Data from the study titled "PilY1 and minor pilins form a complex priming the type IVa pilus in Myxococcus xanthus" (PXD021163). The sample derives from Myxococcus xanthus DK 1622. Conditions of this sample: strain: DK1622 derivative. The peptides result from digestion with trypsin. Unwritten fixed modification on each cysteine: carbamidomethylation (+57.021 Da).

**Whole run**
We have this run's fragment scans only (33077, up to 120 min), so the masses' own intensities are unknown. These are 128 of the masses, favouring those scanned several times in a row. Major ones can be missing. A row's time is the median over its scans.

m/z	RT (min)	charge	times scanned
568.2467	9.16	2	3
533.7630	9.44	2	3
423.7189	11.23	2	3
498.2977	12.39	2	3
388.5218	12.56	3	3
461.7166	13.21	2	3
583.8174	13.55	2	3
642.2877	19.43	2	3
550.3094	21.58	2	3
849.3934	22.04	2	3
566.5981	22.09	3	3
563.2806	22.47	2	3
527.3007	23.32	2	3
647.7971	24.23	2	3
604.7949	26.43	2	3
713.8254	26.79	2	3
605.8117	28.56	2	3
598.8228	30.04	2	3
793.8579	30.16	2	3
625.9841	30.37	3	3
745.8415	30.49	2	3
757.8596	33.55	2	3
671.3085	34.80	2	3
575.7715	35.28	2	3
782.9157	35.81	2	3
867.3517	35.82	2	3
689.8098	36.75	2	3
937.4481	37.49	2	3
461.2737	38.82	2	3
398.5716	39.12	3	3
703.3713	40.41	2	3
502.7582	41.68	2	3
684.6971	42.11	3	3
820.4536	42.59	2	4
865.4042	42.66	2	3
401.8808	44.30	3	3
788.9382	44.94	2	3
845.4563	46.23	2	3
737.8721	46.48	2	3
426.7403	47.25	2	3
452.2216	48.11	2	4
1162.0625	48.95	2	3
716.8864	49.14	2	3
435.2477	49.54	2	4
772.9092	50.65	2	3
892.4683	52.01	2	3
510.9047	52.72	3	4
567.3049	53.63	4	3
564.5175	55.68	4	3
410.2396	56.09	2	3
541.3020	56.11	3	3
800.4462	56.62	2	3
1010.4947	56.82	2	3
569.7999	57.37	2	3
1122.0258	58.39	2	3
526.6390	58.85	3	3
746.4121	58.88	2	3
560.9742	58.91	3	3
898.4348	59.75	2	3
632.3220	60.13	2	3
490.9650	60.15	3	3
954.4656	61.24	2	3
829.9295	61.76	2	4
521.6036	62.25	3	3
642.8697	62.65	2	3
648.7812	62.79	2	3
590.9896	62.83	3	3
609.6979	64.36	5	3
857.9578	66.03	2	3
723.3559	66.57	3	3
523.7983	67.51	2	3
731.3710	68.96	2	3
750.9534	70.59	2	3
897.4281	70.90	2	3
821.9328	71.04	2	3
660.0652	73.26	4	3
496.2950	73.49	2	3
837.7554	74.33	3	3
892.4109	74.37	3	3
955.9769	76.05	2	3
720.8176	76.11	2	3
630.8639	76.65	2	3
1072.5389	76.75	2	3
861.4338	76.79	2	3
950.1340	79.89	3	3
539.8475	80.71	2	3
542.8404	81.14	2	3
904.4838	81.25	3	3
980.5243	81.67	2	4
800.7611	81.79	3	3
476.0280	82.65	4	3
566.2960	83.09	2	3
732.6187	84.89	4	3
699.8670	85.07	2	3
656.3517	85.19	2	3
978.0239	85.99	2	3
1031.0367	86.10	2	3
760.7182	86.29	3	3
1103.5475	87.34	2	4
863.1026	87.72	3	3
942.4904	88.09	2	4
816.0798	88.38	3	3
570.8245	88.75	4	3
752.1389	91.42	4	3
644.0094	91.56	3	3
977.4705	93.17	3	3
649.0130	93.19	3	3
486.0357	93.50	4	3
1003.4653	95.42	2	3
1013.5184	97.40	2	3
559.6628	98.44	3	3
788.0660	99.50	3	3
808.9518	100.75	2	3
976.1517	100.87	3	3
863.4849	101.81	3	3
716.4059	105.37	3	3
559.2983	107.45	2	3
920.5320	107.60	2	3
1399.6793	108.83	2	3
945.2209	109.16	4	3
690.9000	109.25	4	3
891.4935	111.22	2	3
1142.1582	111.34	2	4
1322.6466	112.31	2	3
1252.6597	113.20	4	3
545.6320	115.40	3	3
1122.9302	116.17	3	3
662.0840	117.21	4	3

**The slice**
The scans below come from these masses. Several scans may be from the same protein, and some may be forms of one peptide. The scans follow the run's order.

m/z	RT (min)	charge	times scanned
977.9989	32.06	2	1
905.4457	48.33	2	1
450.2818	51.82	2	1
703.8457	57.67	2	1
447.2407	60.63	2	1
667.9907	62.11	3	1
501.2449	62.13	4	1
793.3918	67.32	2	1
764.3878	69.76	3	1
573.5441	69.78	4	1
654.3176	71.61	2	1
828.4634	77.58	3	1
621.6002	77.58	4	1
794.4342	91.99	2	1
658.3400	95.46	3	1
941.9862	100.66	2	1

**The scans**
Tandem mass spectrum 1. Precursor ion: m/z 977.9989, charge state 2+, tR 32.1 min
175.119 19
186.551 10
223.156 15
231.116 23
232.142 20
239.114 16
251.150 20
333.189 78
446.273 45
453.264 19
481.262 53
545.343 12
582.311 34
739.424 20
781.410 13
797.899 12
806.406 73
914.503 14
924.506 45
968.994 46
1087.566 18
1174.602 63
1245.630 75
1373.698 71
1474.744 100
Identified fragments: 1474.74 y14, 333.19 y3, 1245.63 y12, 806.41 y15²⁺, 1373.70 y13, 1174.60 y11, 481.26 b4, 968.99 precursor-H2O²⁺, 924.51 y9, 446.27 y4, 582.31 b5, 231.12 b2, 232.14 y2, 739.42 y7, 251.15 int(LH), 453.26 a4, 175.12 y1, 1087.57 y10, 239.11 int(HT), 223.16 int(LH-CO), 781.41 b7, 797.90 y15-NH3²⁺, 545.34 y5
Sequence: MVLHTQASYGQGHVITGR
Probability: 99%
Alternative assignments: n/a
Protein: AMP-binding protein (MXAN_0949, Q1DDR3)

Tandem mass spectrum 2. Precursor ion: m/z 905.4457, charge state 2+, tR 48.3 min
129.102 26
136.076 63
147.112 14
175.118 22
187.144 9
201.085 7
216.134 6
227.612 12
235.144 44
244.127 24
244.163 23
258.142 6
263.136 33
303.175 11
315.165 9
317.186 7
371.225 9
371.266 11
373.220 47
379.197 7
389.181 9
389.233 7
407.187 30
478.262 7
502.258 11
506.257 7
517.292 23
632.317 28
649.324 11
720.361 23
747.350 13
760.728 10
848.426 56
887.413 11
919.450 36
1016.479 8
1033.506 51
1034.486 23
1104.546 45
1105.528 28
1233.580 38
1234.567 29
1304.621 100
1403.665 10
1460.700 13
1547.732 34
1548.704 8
Identified fragments: 1304.62 y13, 136.08 Imm-Y, 848.43 y8, 1033.51 y10, 373.22 y3, 1104.55 y11, 235.14 a2, 1233.58 y12, 919.45 y9, 1547.73 y16, 263.14 b2, 407.19 b4, 244.13 int(VSG), 720.36 y6, 175.12 y1, 1460.70 y15, 502.26 y4, 649.32 y5, 1403.67 y14, 389.18 b4-H2O, 315.17 int(SGVA), 1016.48 y10-NH3, 478.26 a5, 379.20 a4, 506.26 b5, 201.09 int(AE)
Sequence: YVSGVAEANAGAAFEPTR
Probability: 99%
Alternative assignments: n/a
Protein: AMP-binding protein (MXAN_0949, Q1DDR3)

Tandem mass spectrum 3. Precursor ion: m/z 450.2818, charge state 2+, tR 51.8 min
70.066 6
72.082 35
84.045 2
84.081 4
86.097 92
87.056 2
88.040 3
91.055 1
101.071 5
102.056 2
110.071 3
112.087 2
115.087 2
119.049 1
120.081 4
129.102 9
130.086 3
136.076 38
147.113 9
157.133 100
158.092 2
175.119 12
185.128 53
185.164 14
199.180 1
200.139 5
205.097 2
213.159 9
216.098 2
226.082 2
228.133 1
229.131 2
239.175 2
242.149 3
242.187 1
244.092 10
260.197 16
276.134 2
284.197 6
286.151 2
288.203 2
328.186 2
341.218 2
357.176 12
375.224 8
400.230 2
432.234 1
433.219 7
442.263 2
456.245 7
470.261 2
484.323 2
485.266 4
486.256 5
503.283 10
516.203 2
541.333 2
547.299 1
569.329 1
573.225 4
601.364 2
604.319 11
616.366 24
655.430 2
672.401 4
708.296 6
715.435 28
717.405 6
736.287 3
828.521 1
Identified fragments: 157.13 a2, 86.10 Imm-L/I, 185.13 b2, 72.08 Imm-V, 715.44 y6, 616.37 y5, 260.20 y2, 185.16 int(LV-CO), 357.18 int(LQD), 503.28 y4, 244.09 int(QD), 129.10 y1-H2O, 213.16 int(LV), 147.11 y1, 375.22 y3, 456.25 int(VLQD), 284.20 b3, 486.26 y4-NH3, 101.07 Imm-Q, 84.08 Imm-K-NH3, 485.27 y4-H2O, 242.15 int(LQ), 88.04 Imm-D, 130.09 y1-NH3, 84.05 Imm-Q-NH3, 470.26 int(LQDL), 216.10 int(QD-CO), 341.22 int(VLQ), 242.19 y2-H2O, 828.52 y7
Sequence: ALVLQDLK
Probability: 99%
Alternative assignments: n/a
Protein: AMP-binding protein (MXAN_0949, Q1DDR3)
Looks chimeric with: ALIGFAGPR (2+, m/z 451.27): 175.12 y1, 400.23 y4, 547.30 y5, 604.32 y6, 717.41 y7

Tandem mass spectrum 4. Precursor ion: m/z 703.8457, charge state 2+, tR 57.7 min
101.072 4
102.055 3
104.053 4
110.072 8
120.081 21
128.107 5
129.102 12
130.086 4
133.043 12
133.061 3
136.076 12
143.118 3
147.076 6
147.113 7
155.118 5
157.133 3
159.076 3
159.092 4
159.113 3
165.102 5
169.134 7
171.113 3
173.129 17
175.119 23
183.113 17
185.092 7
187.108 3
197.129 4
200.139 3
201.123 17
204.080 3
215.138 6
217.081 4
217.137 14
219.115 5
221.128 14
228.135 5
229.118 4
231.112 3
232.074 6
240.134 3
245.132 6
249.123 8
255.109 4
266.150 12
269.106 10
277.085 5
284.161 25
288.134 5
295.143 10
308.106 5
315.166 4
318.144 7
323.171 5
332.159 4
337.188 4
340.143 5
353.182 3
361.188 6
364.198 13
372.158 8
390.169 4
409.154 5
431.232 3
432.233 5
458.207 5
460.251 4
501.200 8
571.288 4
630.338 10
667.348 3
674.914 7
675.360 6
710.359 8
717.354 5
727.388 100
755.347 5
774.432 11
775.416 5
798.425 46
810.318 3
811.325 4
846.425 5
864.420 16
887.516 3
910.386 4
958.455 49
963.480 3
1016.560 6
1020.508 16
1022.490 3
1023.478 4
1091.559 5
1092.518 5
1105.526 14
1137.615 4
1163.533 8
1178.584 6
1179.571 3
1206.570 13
Identified fragments: 727.39 y6, 958.46 y8, 798.43 y7, 284.16 b3-H2O, 175.12 y1, 120.08 Imm-F, 201.12 b2, 173.13 a2, 183.11 b2-H2O, 221.13 int(TF-CO), 1105.53 y9, 1206.57 y10, 364.20 y6²⁺, 266.15 int(APP), 133.04 Imm-C(cam), 630.34 y5, 710.36 y6-NH3, 249.12 int(TF), 232.07 int(CA), 308.11 int(FC), 409.15 int(TFC), 432.23 y3, 159.09 Imm-W, 431.23 b4-H2O, 204.08 int(CA-CO), 231.11 int(TF-H2O)
Sequence: VTTFCAPPTAWR
Probability: 99%
Alternative assignments: n/a
Protein: AMP-binding protein (MXAN_0949, Q1DDR3)

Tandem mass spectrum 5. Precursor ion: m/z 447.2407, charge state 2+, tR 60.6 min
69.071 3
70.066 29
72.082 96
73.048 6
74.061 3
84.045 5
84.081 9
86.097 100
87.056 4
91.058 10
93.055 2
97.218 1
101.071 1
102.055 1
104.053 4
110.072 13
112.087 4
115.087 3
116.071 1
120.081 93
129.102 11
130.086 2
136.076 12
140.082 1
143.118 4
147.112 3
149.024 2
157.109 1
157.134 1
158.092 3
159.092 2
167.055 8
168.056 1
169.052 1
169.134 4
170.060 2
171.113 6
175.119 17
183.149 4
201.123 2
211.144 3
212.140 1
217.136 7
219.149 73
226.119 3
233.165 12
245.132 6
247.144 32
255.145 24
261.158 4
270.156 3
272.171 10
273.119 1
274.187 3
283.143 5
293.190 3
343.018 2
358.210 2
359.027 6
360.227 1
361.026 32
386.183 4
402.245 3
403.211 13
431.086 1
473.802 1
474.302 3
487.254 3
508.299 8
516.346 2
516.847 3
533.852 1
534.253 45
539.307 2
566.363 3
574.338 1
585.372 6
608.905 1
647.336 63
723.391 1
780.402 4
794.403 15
Identified fragments: 86.10 Imm-L/I, 72.08 Imm-V, 120.08 Imm-F, 219.15 a2, 647.34 y5, 534.25 y4, 247.14 b2, 70.07 Imm-P, 255.15 y2-NH3, 175.12 y1, 794.40 y6, 403.21 y3, 233.17 int(FI-CO), 272.17 y2, 217.14 int(IM-CO), 245.13 int(IM), 386.18 y3-NH3, 104.05 Imm-M, 261.16 int(FI), 112.09 Imm-R-NH3, 158.09 y1-NH3, 157.11 y1-H2O, 360.23 b3
Sequence: VFIMMPR
Probability: 99%
Alternative assignments: n/a
Protein: AMP-binding protein (MXAN_0949, Q1DDR3)

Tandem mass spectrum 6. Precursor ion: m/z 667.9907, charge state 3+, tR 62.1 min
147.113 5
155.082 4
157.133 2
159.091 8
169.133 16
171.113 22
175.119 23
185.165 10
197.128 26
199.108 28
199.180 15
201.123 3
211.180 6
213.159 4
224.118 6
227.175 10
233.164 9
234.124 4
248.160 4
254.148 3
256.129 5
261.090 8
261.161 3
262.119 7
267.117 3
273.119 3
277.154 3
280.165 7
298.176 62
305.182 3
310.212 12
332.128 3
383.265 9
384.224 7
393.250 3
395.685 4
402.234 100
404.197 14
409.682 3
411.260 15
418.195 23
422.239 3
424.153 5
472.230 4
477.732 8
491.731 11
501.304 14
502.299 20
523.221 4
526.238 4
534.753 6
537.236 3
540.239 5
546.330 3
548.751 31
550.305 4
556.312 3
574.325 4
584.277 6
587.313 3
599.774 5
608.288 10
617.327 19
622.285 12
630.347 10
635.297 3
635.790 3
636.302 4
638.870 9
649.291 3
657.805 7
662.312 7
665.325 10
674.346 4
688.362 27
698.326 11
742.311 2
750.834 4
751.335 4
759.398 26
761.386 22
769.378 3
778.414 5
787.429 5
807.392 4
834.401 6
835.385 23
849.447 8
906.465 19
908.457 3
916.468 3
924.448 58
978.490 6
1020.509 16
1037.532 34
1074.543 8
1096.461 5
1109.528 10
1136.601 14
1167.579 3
Identified fragments: 548.75 b8²⁺, 688.36 y6, 759.40 y7, 835.39 b6, 175.12 y1, 418.20 b6²⁺, 502.30 y4, 906.47 y8, 617.33 y5, 1020.51 y9, 622.29 b9²⁺, 491.73 b7²⁺, 698.33 b5, 159.09 Imm-W, 662.31 precursor-NH3³⁺, 657.81 b10²⁺, 540.24 b8-NH3²⁺, 751.34 b12²⁺ iso1, 472.23 b3, 750.83 b12²⁺, 807.39 a6, 649.29 b10-NH3²⁺, 409.68 b6-NH3²⁺, 1167.58 y10, 273.12 y2-NH3
Sequence: WERPEHFNFAADVIDR
Probability: 99%
Alternative assignments: n/a
Protein: AMP-binding protein (MXAN_0949, Q1DDR3)
Looks chimeric with: TPVIYMEVPGTK (2+, m/z 667.85): 147.11 y1, 199.11 b2, 248.16 y2, 298.18 b3, 305.18 y3, 402.23 y4, 411.26 b4, 501.30 y5, 574.33 b5, 630.35 y6, 761.39 y7, 834.40 b7, 924.45 y8, 1037.53 y9, 1136.60 y10

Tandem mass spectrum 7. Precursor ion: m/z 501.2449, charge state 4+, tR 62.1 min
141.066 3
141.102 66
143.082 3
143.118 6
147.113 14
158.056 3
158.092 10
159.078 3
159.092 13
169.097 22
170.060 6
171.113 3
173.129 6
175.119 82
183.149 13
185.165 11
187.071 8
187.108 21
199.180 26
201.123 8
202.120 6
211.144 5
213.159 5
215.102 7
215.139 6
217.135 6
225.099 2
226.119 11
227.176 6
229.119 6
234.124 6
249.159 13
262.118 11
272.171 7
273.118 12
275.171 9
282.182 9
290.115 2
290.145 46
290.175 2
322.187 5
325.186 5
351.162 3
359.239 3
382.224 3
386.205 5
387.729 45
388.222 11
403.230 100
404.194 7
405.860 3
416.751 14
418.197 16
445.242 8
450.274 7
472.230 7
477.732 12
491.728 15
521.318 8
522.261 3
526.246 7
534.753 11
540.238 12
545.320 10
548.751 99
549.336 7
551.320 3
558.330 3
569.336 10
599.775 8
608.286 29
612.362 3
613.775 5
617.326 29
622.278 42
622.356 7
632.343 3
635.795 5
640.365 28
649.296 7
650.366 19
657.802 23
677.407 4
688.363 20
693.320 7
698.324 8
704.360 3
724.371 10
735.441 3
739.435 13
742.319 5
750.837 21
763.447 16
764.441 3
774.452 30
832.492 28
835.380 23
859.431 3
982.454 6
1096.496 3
The same neutral mass as scan 6, at another charge and at about the same time. Shared peaks include that scan's b7²⁺, b8²⁺, b9²⁺, b10²⁺, b12²⁺, y1, y5 and y6.
Identified fragments: 403.23 y3, 548.75 b8²⁺, 175.12 y1, 290.15 y2, 622.28 b9²⁺, 617.33 y5, 657.80 b10²⁺, 835.38 b6, 187.11 int(DV-CO), 750.84 b12²⁺, 688.36 y6, 418.20 b6²⁺, 491.73 b7²⁺, 159.09 Imm-W, 540.24 b8-NH3²⁺, 273.12 y2-NH3, 185.17 int(VI-CO), 262.12 int(FN), 158.09 y1-NH3, 698.32 b5, 187.07 int(AD), 201.12 int(ID-CO), 693.32 b11²⁺, 404.19 int(NFAA), 472.23 b3, 649.30 b10-NH3²⁺, 215.10 int(DV), 229.12 int(ID), 982.45 b7, 202.12 y3²⁺, 234.12 int(FN-CO), 613.78 b9-NH3²⁺, 213.16 int(VI), 386.21 y3-NH3, 742.32 b12-NH3²⁺, 1096.50 b8, 159.08 int(AD-CO), 143.08 int(AA)
Sequence: WERPEHFNFAADVIDR
Probability: 99%
Alternative assignments: n/a
Protein: AMP-binding protein (MXAN_0949, Q1DDR3)

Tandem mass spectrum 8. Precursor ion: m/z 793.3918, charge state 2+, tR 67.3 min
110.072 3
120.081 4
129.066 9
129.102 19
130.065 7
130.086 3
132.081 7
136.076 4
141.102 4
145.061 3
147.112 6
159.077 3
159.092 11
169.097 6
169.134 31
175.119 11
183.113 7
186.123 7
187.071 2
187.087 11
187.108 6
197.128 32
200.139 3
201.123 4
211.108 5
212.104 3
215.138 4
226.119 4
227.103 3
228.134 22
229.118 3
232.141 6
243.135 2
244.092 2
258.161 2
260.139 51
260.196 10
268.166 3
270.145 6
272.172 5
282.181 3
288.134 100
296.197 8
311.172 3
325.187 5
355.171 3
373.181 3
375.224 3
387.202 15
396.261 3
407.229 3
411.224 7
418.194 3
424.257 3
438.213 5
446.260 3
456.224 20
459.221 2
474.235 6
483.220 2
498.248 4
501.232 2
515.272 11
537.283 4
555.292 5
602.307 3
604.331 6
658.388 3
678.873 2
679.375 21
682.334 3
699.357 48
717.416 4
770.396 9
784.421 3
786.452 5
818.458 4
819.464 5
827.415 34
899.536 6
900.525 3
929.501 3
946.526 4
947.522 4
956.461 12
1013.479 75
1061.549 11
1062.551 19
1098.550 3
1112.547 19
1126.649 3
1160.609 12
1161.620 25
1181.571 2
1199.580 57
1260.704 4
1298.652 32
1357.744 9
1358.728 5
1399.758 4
Identified fragments: 288.13 b2, 1013.48 y10, 1199.58 y12, 260.14 a2, 699.36 y6, 827.42 y8, 1298.65 y13, 456.22 b4-H2O, 1112.55 y11, 387.20 b3, 956.46 y9, 515.27 y4, 175.12 y1, 159.09 Imm-W, 129.07 int(GA), 770.40 y7, 169.10 int(AP), 474.24 b4, 187.11 int(VS), 232.14 y2, 555.29 b5-H2O, 226.12 int(GAP), 498.25 y4-NH3, 141.10 int(AP-CO), 682.33 y6-NH3, 602.31 y5, 159.08 int(GE-CO), 1181.57 y12-H2O, 187.07 int(GE), 244.09 int(GEG)
Sequence: TWVSVGEGAPSPWGR
Probability: 99%
Alternative assignments: n/a
Protein: AMP-binding protein (MXAN_0949, Q1DDR3)
Looks chimeric with: GKTGDNLLQQLELR (2+, m/z 792.94): 186.12 b2, 459.22 b5, 658.39 y5, 786.45 y6, 899.54 y7, 1399.76 y12

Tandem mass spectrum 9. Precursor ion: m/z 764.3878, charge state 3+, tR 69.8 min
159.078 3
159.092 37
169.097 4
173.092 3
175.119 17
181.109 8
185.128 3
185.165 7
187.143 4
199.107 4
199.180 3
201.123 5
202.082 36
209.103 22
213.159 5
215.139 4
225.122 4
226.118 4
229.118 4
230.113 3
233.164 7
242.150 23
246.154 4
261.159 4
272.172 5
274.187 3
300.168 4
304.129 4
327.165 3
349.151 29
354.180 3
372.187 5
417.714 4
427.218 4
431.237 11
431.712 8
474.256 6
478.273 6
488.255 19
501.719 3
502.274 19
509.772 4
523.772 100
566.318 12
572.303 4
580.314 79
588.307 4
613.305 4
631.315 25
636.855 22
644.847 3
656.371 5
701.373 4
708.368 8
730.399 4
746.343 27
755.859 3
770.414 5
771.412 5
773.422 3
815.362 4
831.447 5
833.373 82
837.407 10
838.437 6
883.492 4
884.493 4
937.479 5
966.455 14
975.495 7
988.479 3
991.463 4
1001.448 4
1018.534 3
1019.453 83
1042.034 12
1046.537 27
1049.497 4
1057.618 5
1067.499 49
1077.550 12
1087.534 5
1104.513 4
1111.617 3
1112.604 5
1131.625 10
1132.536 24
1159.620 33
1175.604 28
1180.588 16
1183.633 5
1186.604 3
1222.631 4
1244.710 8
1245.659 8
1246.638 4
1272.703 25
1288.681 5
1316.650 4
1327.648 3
Identified fragments: 523.77 b10²⁺, 1019.45 y9, 833.37 y8, 580.31 b11²⁺, 159.09 Imm-W, 1159.62 b11, 746.34 y7, 1046.54 b10, 1272.70 b12, 631.32 y6, 1132.54 y10, 209.10 b2, 636.86 b12²⁺, 502.27 y5, 488.26 b9²⁺, 175.12 y1, 1042.03 y19²⁺, 1077.55 y20²⁺, 431.24 y4, 1131.63 a11, 431.71 b8²⁺, 1244.71 a12, 181.11 a2, 975.50 b9, 246.15 y2, 300.17 int(LW), 815.36 y8-H2O, 1316.65 y12, 613.31 y6-H2O, 1001.45 y9-H2O, 185.13 int(AL), 501.72 y9-NH3²⁺
Sequence: HAAERPEALALLWSDEAGQAR
Probability: 99%
Alternative assignments: n/a
Protein: AMP-binding protein (MXAN_0949, Q1DDR3)

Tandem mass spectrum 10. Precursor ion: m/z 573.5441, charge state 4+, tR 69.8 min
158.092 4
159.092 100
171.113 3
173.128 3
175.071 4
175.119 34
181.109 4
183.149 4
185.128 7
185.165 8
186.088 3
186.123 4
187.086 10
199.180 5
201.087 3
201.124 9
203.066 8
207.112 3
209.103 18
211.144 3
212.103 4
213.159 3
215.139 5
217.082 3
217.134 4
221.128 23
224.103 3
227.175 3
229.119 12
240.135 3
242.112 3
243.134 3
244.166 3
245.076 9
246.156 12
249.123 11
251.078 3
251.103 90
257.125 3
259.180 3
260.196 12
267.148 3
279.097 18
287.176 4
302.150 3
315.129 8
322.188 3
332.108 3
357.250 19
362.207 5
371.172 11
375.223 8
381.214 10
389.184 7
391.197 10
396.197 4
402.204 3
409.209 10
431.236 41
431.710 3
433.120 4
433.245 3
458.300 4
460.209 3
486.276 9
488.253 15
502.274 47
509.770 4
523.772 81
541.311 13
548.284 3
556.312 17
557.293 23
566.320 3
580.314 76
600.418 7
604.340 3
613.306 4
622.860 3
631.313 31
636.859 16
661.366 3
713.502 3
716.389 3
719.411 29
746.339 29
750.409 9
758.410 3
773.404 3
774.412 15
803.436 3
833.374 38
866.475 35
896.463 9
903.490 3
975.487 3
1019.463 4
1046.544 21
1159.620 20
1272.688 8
The same neutral mass as scan 9, in a different charge state and at about the same time. Shared peaks include scan 9's y1, y2, y4, y5, y6, y7, y8 and y9.
Identified fragments: 159.09 Imm-W, 523.77 b10²⁺, 580.31 b11²⁺, 502.27 y5, 431.24 y4, 833.37 y8, 175.12 y1, 631.31 y6, 746.34 y7, 1046.54 b10, 1159.62 b11, 209.10 b2, 636.86 b12²⁺, 488.25 b9²⁺, 246.16 y2, 245.08 int(DE), 1272.69 b12, 203.07 int(SD), 185.13 int(AL), 199.18 int(LL-CO), 613.31 y6-H2O, 396.20 b7²⁺, 175.07 int(SD-CO), 1019.46 y9, 181.11 a2, 158.09 y1-NH3, 431.71 b8²⁺, 257.13 int(AGQ), 773.40 b14²⁺, 975.49 b9, 332.11 int(SDE), 201.09 int(AE), 186.09 int(GQ), 217.08 int(DE-CO), 227.18 int(LL)
Sequence: HAAERPEALALLWSDEAGQAR
Probability: 99%
Alternative assignments: n/a
Protein: AMP-binding protein (MXAN_0949, Q1DDR3)

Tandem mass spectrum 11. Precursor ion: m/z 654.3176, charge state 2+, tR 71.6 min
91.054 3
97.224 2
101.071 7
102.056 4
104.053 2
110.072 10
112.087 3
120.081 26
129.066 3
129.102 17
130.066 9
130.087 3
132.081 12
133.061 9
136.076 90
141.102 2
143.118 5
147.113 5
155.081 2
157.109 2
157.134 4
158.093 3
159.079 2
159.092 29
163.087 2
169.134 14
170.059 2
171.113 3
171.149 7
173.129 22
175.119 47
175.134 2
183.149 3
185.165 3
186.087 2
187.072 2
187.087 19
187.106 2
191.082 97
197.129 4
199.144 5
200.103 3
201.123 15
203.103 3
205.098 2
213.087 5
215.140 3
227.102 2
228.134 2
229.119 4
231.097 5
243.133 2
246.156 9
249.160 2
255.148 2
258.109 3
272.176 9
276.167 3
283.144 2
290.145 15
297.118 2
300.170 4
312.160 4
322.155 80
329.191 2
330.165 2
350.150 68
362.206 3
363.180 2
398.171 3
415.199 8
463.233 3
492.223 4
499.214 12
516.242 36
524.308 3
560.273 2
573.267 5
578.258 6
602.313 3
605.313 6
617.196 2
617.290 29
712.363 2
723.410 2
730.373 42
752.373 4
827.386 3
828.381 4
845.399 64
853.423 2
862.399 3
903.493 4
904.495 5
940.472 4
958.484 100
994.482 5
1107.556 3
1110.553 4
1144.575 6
Identified fragments: 958.48 y8, 136.08 Imm-Y, 322.16 a2, 350.15 b2, 845.40 y7, 175.12 y1, 730.37 y6, 516.24 y4, 159.09 Imm-W, 617.29 y5, 290.15 y2, 201.12 int(LD-CO), 499.21 y4-NH3, 272.18 int(WL-CO), 415.20 int(WLD), 578.26 b4, 940.47 y8-H2O, 197.13 int(LT-H2O), 102.06 Imm-E, 300.17 int(WL), 229.12 int(LD), 828.38 y7-NH3, 463.23 b3, 215.14 int(LT), 158.09 y1-NH3, 112.09 Imm-R-NH3, 827.39 y7-H2O, 227.10 int(PE), 712.36 y6-H2O, 157.11 y1-H2O, 330.17 int(DLT)
Sequence: YWLDLTPEDR
Probability: 99%
Alternative assignments: n/a
Protein: AMP-binding protein (MXAN_0949, Q1DDR3)

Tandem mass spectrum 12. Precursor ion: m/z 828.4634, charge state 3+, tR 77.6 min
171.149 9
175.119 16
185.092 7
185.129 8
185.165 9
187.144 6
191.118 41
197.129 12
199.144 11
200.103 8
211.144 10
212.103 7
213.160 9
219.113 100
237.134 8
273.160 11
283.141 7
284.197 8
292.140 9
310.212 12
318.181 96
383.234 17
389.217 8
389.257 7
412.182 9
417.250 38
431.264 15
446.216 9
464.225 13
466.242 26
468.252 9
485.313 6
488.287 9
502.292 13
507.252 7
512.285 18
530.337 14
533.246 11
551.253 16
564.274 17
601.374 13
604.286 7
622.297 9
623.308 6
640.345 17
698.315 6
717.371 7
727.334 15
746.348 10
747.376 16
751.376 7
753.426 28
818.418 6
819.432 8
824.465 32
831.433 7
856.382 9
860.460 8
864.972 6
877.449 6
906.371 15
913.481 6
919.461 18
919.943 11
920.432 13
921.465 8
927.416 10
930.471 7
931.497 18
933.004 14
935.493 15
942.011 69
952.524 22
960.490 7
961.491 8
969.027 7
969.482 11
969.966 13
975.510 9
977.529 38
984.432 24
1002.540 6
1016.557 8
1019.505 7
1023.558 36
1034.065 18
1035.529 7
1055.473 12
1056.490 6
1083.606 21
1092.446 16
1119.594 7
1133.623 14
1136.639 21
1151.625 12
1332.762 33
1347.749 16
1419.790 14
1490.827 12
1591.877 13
Identified fragments: 219.11 b2, 318.18 b3, 942.01 y18²⁺, 191.12 a2, 417.25 b4, 977.53 y19²⁺, 1023.56 y9, 1332.76 y12, 824.47 y7, 753.43 y6, 952.52 y8, 1136.64 y10, 1083.61 y21²⁺, 512.29 y4, 1034.07 y20²⁺, 383.23 y3, 640.35 y5, 1347.75 b14, 551.25 int(PGHTAS), 935.49 y8-NH3, 530.34 b5, 1133.62 b12-H2O, 933.00 y18-H2O²⁺, 1419.79 y13, 1591.88 y15, 601.37 b6, 464.23 int(PGHTA), 197.13 int(PV), 1490.83 y14, 1151.63 b12, 310.21 int(PVL), 199.14 int(VV), 171.15 int(VV-CO), 213.16 int(VL), 185.17 int(VL-CO), 292.14 int(PGH), 468.25 y8-NH3²⁺, 185.13 int(LA), 200.10 int(AQ), 284.20 int(VLA), 237.13 int(HV), 969.03 y19-NH3²⁺, 389.26 a4, 1119.59 b22²⁺, 185.09 int(SP), 864.97 y16²⁺, 623.31 y5-NH3
Sequence: AFVVLAPGHTASPVLAQALQEHVK
Probability: 99%
Alternative assignments: n/a
Protein: AMP-binding protein (MXAN_0949, Q1DDR3)

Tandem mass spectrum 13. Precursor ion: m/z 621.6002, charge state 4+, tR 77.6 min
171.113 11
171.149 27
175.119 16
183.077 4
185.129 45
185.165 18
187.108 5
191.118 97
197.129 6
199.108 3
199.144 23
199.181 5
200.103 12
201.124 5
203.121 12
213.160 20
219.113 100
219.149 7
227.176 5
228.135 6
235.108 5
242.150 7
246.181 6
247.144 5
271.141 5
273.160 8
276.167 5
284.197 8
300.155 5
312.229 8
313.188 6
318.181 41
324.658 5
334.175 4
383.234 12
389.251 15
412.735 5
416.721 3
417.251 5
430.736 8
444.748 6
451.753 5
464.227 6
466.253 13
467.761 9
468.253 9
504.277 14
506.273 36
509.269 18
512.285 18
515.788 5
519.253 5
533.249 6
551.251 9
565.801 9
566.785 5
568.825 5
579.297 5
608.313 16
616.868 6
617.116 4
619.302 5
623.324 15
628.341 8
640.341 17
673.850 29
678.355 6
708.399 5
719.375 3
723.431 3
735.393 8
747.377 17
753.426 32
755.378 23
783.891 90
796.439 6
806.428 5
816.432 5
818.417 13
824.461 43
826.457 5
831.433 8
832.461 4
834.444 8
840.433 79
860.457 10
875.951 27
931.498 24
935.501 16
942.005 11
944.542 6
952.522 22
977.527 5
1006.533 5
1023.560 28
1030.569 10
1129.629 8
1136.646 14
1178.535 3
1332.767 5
Same neutral mass as scan 12, at another charge and at about the same time. Shared peaks include scan 12's y6, y7, y8, y9, y10, y12, y18²⁺ and y19²⁺.
Identified fragments: 219.11 b2, 191.12 a2, 824.46 y7, 318.18 b3, 753.43 y6, 1023.56 y9, 952.52 y8, 512.29 y4, 640.34 y5, 935.50 y8-NH3, 1136.65 y10, 942.01 y18²⁺, 467.76 y8-H2O²⁺, 468.25 y8-NH3²⁺, 284.20 int(VLA), 312.23 int(VVL), 628.34 y18³⁺, 246.18 y2, 796.44 y15²⁺, 313.19 int(LAQ), 464.23 int(PGHTA), 1006.53 y9-NH3, 1332.77 y12, 417.25 b4, 977.53 y19²⁺, 568.83 y10²⁺, 271.14 int(AQA), 412.74 y7²⁺
Sequence: AFVVLAPGHTASPVLAQALQEHVK
Probability: 99%
Alternative assignments: n/a
Protein: AMP-binding protein (MXAN_0949, Q1DDR3)

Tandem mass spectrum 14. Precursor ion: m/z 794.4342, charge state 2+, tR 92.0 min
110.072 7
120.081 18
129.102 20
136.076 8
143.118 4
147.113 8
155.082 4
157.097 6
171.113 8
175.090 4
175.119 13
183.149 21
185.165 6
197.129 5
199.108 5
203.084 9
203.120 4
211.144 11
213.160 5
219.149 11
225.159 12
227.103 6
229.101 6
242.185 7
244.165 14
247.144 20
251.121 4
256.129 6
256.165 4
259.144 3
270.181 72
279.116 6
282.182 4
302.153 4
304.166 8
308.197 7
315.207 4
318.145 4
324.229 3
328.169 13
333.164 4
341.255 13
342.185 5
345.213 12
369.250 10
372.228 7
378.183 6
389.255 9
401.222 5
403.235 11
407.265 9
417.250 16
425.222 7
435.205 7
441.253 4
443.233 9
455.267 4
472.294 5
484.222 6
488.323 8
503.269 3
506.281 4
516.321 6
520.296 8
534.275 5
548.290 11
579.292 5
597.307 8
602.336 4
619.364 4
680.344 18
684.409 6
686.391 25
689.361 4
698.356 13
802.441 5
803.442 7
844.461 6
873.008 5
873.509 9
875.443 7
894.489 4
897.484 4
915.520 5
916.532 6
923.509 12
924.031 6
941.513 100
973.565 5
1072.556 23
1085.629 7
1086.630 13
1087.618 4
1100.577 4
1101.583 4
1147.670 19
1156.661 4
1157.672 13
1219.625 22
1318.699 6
Identified fragments: 941.51 y9, 270.18 b3, 686.39 y6, 1072.56 y10, 1219.63 y11, 129.10 a2, 120.08 Imm-F, 417.25 int(GIVF), 244.17 y2, 341.26 a4, 345.21 y3, 923.51 y9-H2O, 369.25 b4, 443.23 int(TPML), 488.32 a5, 147.11 y1, 597.31 int(PGTPML), 242.19 a3, 378.18 int(VFM), 256.13 int(PGT), 516.32 b5, 157.10 b2, 844.46 y8, 484.22 int(PGTPM), 1318.70 y12, 342.19 int(PML)
Sequence: VGIVFMPGTPMLTPK
Probability: 99%
Alternative assignments: n/a
Protein: AMP-binding protein (MXAN_0949, Q1DDR3)

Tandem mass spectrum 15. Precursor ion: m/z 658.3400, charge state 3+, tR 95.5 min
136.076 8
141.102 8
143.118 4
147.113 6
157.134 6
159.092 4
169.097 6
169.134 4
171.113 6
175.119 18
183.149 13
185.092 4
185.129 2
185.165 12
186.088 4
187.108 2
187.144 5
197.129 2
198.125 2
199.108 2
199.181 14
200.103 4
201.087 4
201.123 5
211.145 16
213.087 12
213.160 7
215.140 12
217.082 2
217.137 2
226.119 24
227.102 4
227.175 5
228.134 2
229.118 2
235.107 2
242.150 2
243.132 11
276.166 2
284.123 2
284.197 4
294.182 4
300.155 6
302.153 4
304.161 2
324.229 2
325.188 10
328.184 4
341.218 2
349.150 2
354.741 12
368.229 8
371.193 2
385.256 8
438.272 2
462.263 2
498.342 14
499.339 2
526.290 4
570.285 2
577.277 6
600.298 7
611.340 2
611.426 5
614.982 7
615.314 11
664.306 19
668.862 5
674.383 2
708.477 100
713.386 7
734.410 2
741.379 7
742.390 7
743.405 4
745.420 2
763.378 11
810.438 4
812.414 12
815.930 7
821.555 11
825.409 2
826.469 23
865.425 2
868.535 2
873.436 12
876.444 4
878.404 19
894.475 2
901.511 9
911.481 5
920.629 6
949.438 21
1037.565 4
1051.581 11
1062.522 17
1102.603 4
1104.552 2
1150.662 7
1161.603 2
Identified fragments: 949.44 y8, 664.31 y5, 878.40 y7, 175.12 y1, 1062.52 y9, 812.41 b8, 215.14 a2, 763.38 y6, 243.13 b2, 713.39 a7, 741.38 b7, 300.16 int(EVA), 577.28 y4, 911.48 b9, 284.20 int(AVI), 304.16 y2, 1161.60 y10, 371.19 int(VAEA)
Sequence: LEVAEAQAVIADVSCLER
Probability: 99%
Alternative assignments: n/a
Protein: AMP-binding protein (MXAN_0949, Q1DDR3)

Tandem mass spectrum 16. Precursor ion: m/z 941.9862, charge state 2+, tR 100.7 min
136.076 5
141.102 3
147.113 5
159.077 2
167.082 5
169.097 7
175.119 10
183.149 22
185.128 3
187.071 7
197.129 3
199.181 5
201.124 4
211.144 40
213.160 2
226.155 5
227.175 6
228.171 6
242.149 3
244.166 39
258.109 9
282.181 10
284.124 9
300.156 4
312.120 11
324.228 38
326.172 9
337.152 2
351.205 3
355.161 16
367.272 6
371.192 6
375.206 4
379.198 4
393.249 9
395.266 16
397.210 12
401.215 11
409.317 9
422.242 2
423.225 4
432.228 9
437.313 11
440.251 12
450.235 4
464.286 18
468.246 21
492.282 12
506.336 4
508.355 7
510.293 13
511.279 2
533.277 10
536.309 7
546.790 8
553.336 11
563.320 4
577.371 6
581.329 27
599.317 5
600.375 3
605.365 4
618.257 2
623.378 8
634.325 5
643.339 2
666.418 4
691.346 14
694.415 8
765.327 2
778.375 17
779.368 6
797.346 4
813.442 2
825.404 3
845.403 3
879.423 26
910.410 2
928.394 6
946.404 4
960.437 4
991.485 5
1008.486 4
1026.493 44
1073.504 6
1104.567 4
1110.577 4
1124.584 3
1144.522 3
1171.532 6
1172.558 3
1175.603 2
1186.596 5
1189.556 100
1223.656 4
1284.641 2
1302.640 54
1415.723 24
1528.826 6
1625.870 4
Identified fragments: 1189.56 y11, 1302.64 y12, 1026.49 y10, 211.14 int(PL), 244.17 y2, 324.23 int(PLL), 581.33 b6, 879.42 y9, 1415.72 y13, 183.15 int(PL-CO), 468.25 b5, 778.38 y8, 395.27 int(APLL), 355.16 b4, 691.35 y7, 440.25 a5, 397.21 int(DAPL), 437.31 int(PLLI), 553.34 a6, 282.18 int(APL), 533.28 y5, 258.11 b3, 284.12 int(DAP), 432.23 y4, 694.42 b7, 187.07 b2, 169.10 int(AP), 227.18 int(LL), 226.16 y2-H2O, 147.11 y1, 199.18 int(LL-CO), 136.08 Imm-Y, 634.33 y6, 563.32 b6-H2O, 450.24 b5-H2O, 666.42 a7, 375.21 y3, 1008.49 y10-H2O, 1625.87 y15, 600.38 int(PLLIY), 141.10 int(AP-CO), 159.08 a2, 1284.64 y12-H2O, 337.15 b4-H2O
Sequence: ADAPLLIYFTSGTTGMPK
Probability: 99%
Alternative assignments: n/a
Protein: AMP-binding protein (MXAN_0949, Q1DDR3)
Looks chimeric with: REELAPELTALGADAVLLDSDELPER (3+, m/z 941.49): 175.12 y1, 401.22 y3, 599.32 b5, 643.34 y5, 845.40 y7, 1073.50 y9, 1110.58 b10, 1186.60 y10, 1223.66 b11

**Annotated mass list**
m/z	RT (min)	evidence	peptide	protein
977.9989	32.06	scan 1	MVLHTQASYGQGHVITGR	AMP-binding protein (Q1DDR3)
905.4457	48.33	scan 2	YVSGVAEANAGAAFEPTR	AMP-binding protein (Q1DDR3)
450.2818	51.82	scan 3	ALVLQDLK	AMP-binding protein (Q1DDR3)
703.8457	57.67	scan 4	VTTFCAPPTAWR	AMP-binding protein (Q1DDR3)
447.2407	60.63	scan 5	VFIMMPR	AMP-binding protein (Q1DDR3)
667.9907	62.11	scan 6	WERPEHFNFAADVIDR	AMP-binding protein (Q1DDR3)
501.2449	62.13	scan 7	WERPEHFNFAADVIDR	AMP-binding protein (Q1DDR3)
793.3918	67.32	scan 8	TWVSVGEGAPSPWGR	AMP-binding protein (Q1DDR3)
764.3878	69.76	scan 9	HAAERPEALALLWSDEAGQAR	AMP-binding protein (Q1DDR3)
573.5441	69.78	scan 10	HAAERPEALALLWSDEAGQAR	AMP-binding protein (Q1DDR3)
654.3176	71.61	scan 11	YWLDLTPEDR	AMP-binding protein (Q1DDR3)
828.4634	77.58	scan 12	AFVVLAPGHTASPVLAQALQEHVK	AMP-binding protein (Q1DDR3)
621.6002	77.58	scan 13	AFVVLAPGHTASPVLAQALQEHVK	AMP-binding protein (Q1DDR3)
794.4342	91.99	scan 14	VGIVFMPGTPMLTPK	AMP-binding protein (Q1DDR3)
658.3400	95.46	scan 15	LEVAEAQAVIADVSCLER	AMP-binding protein (Q1DDR3)
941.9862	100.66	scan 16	ADAPLLIYFTSGTTGMPK	AMP-binding protein (Q1DDR3)

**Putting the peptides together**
- Scans 1, 2, 3, 4, 5, 6, 7, 8, 9, 10, 11, 12, 13, 14, 15 and 16: 13 peptides of AMP-binding protein (MXAN_0949, Q1DDR3). These scans cover residues 31-67, 96-102, 116-130, 136-153, 166-244, 294-313 and 496-519 of its 555 residues.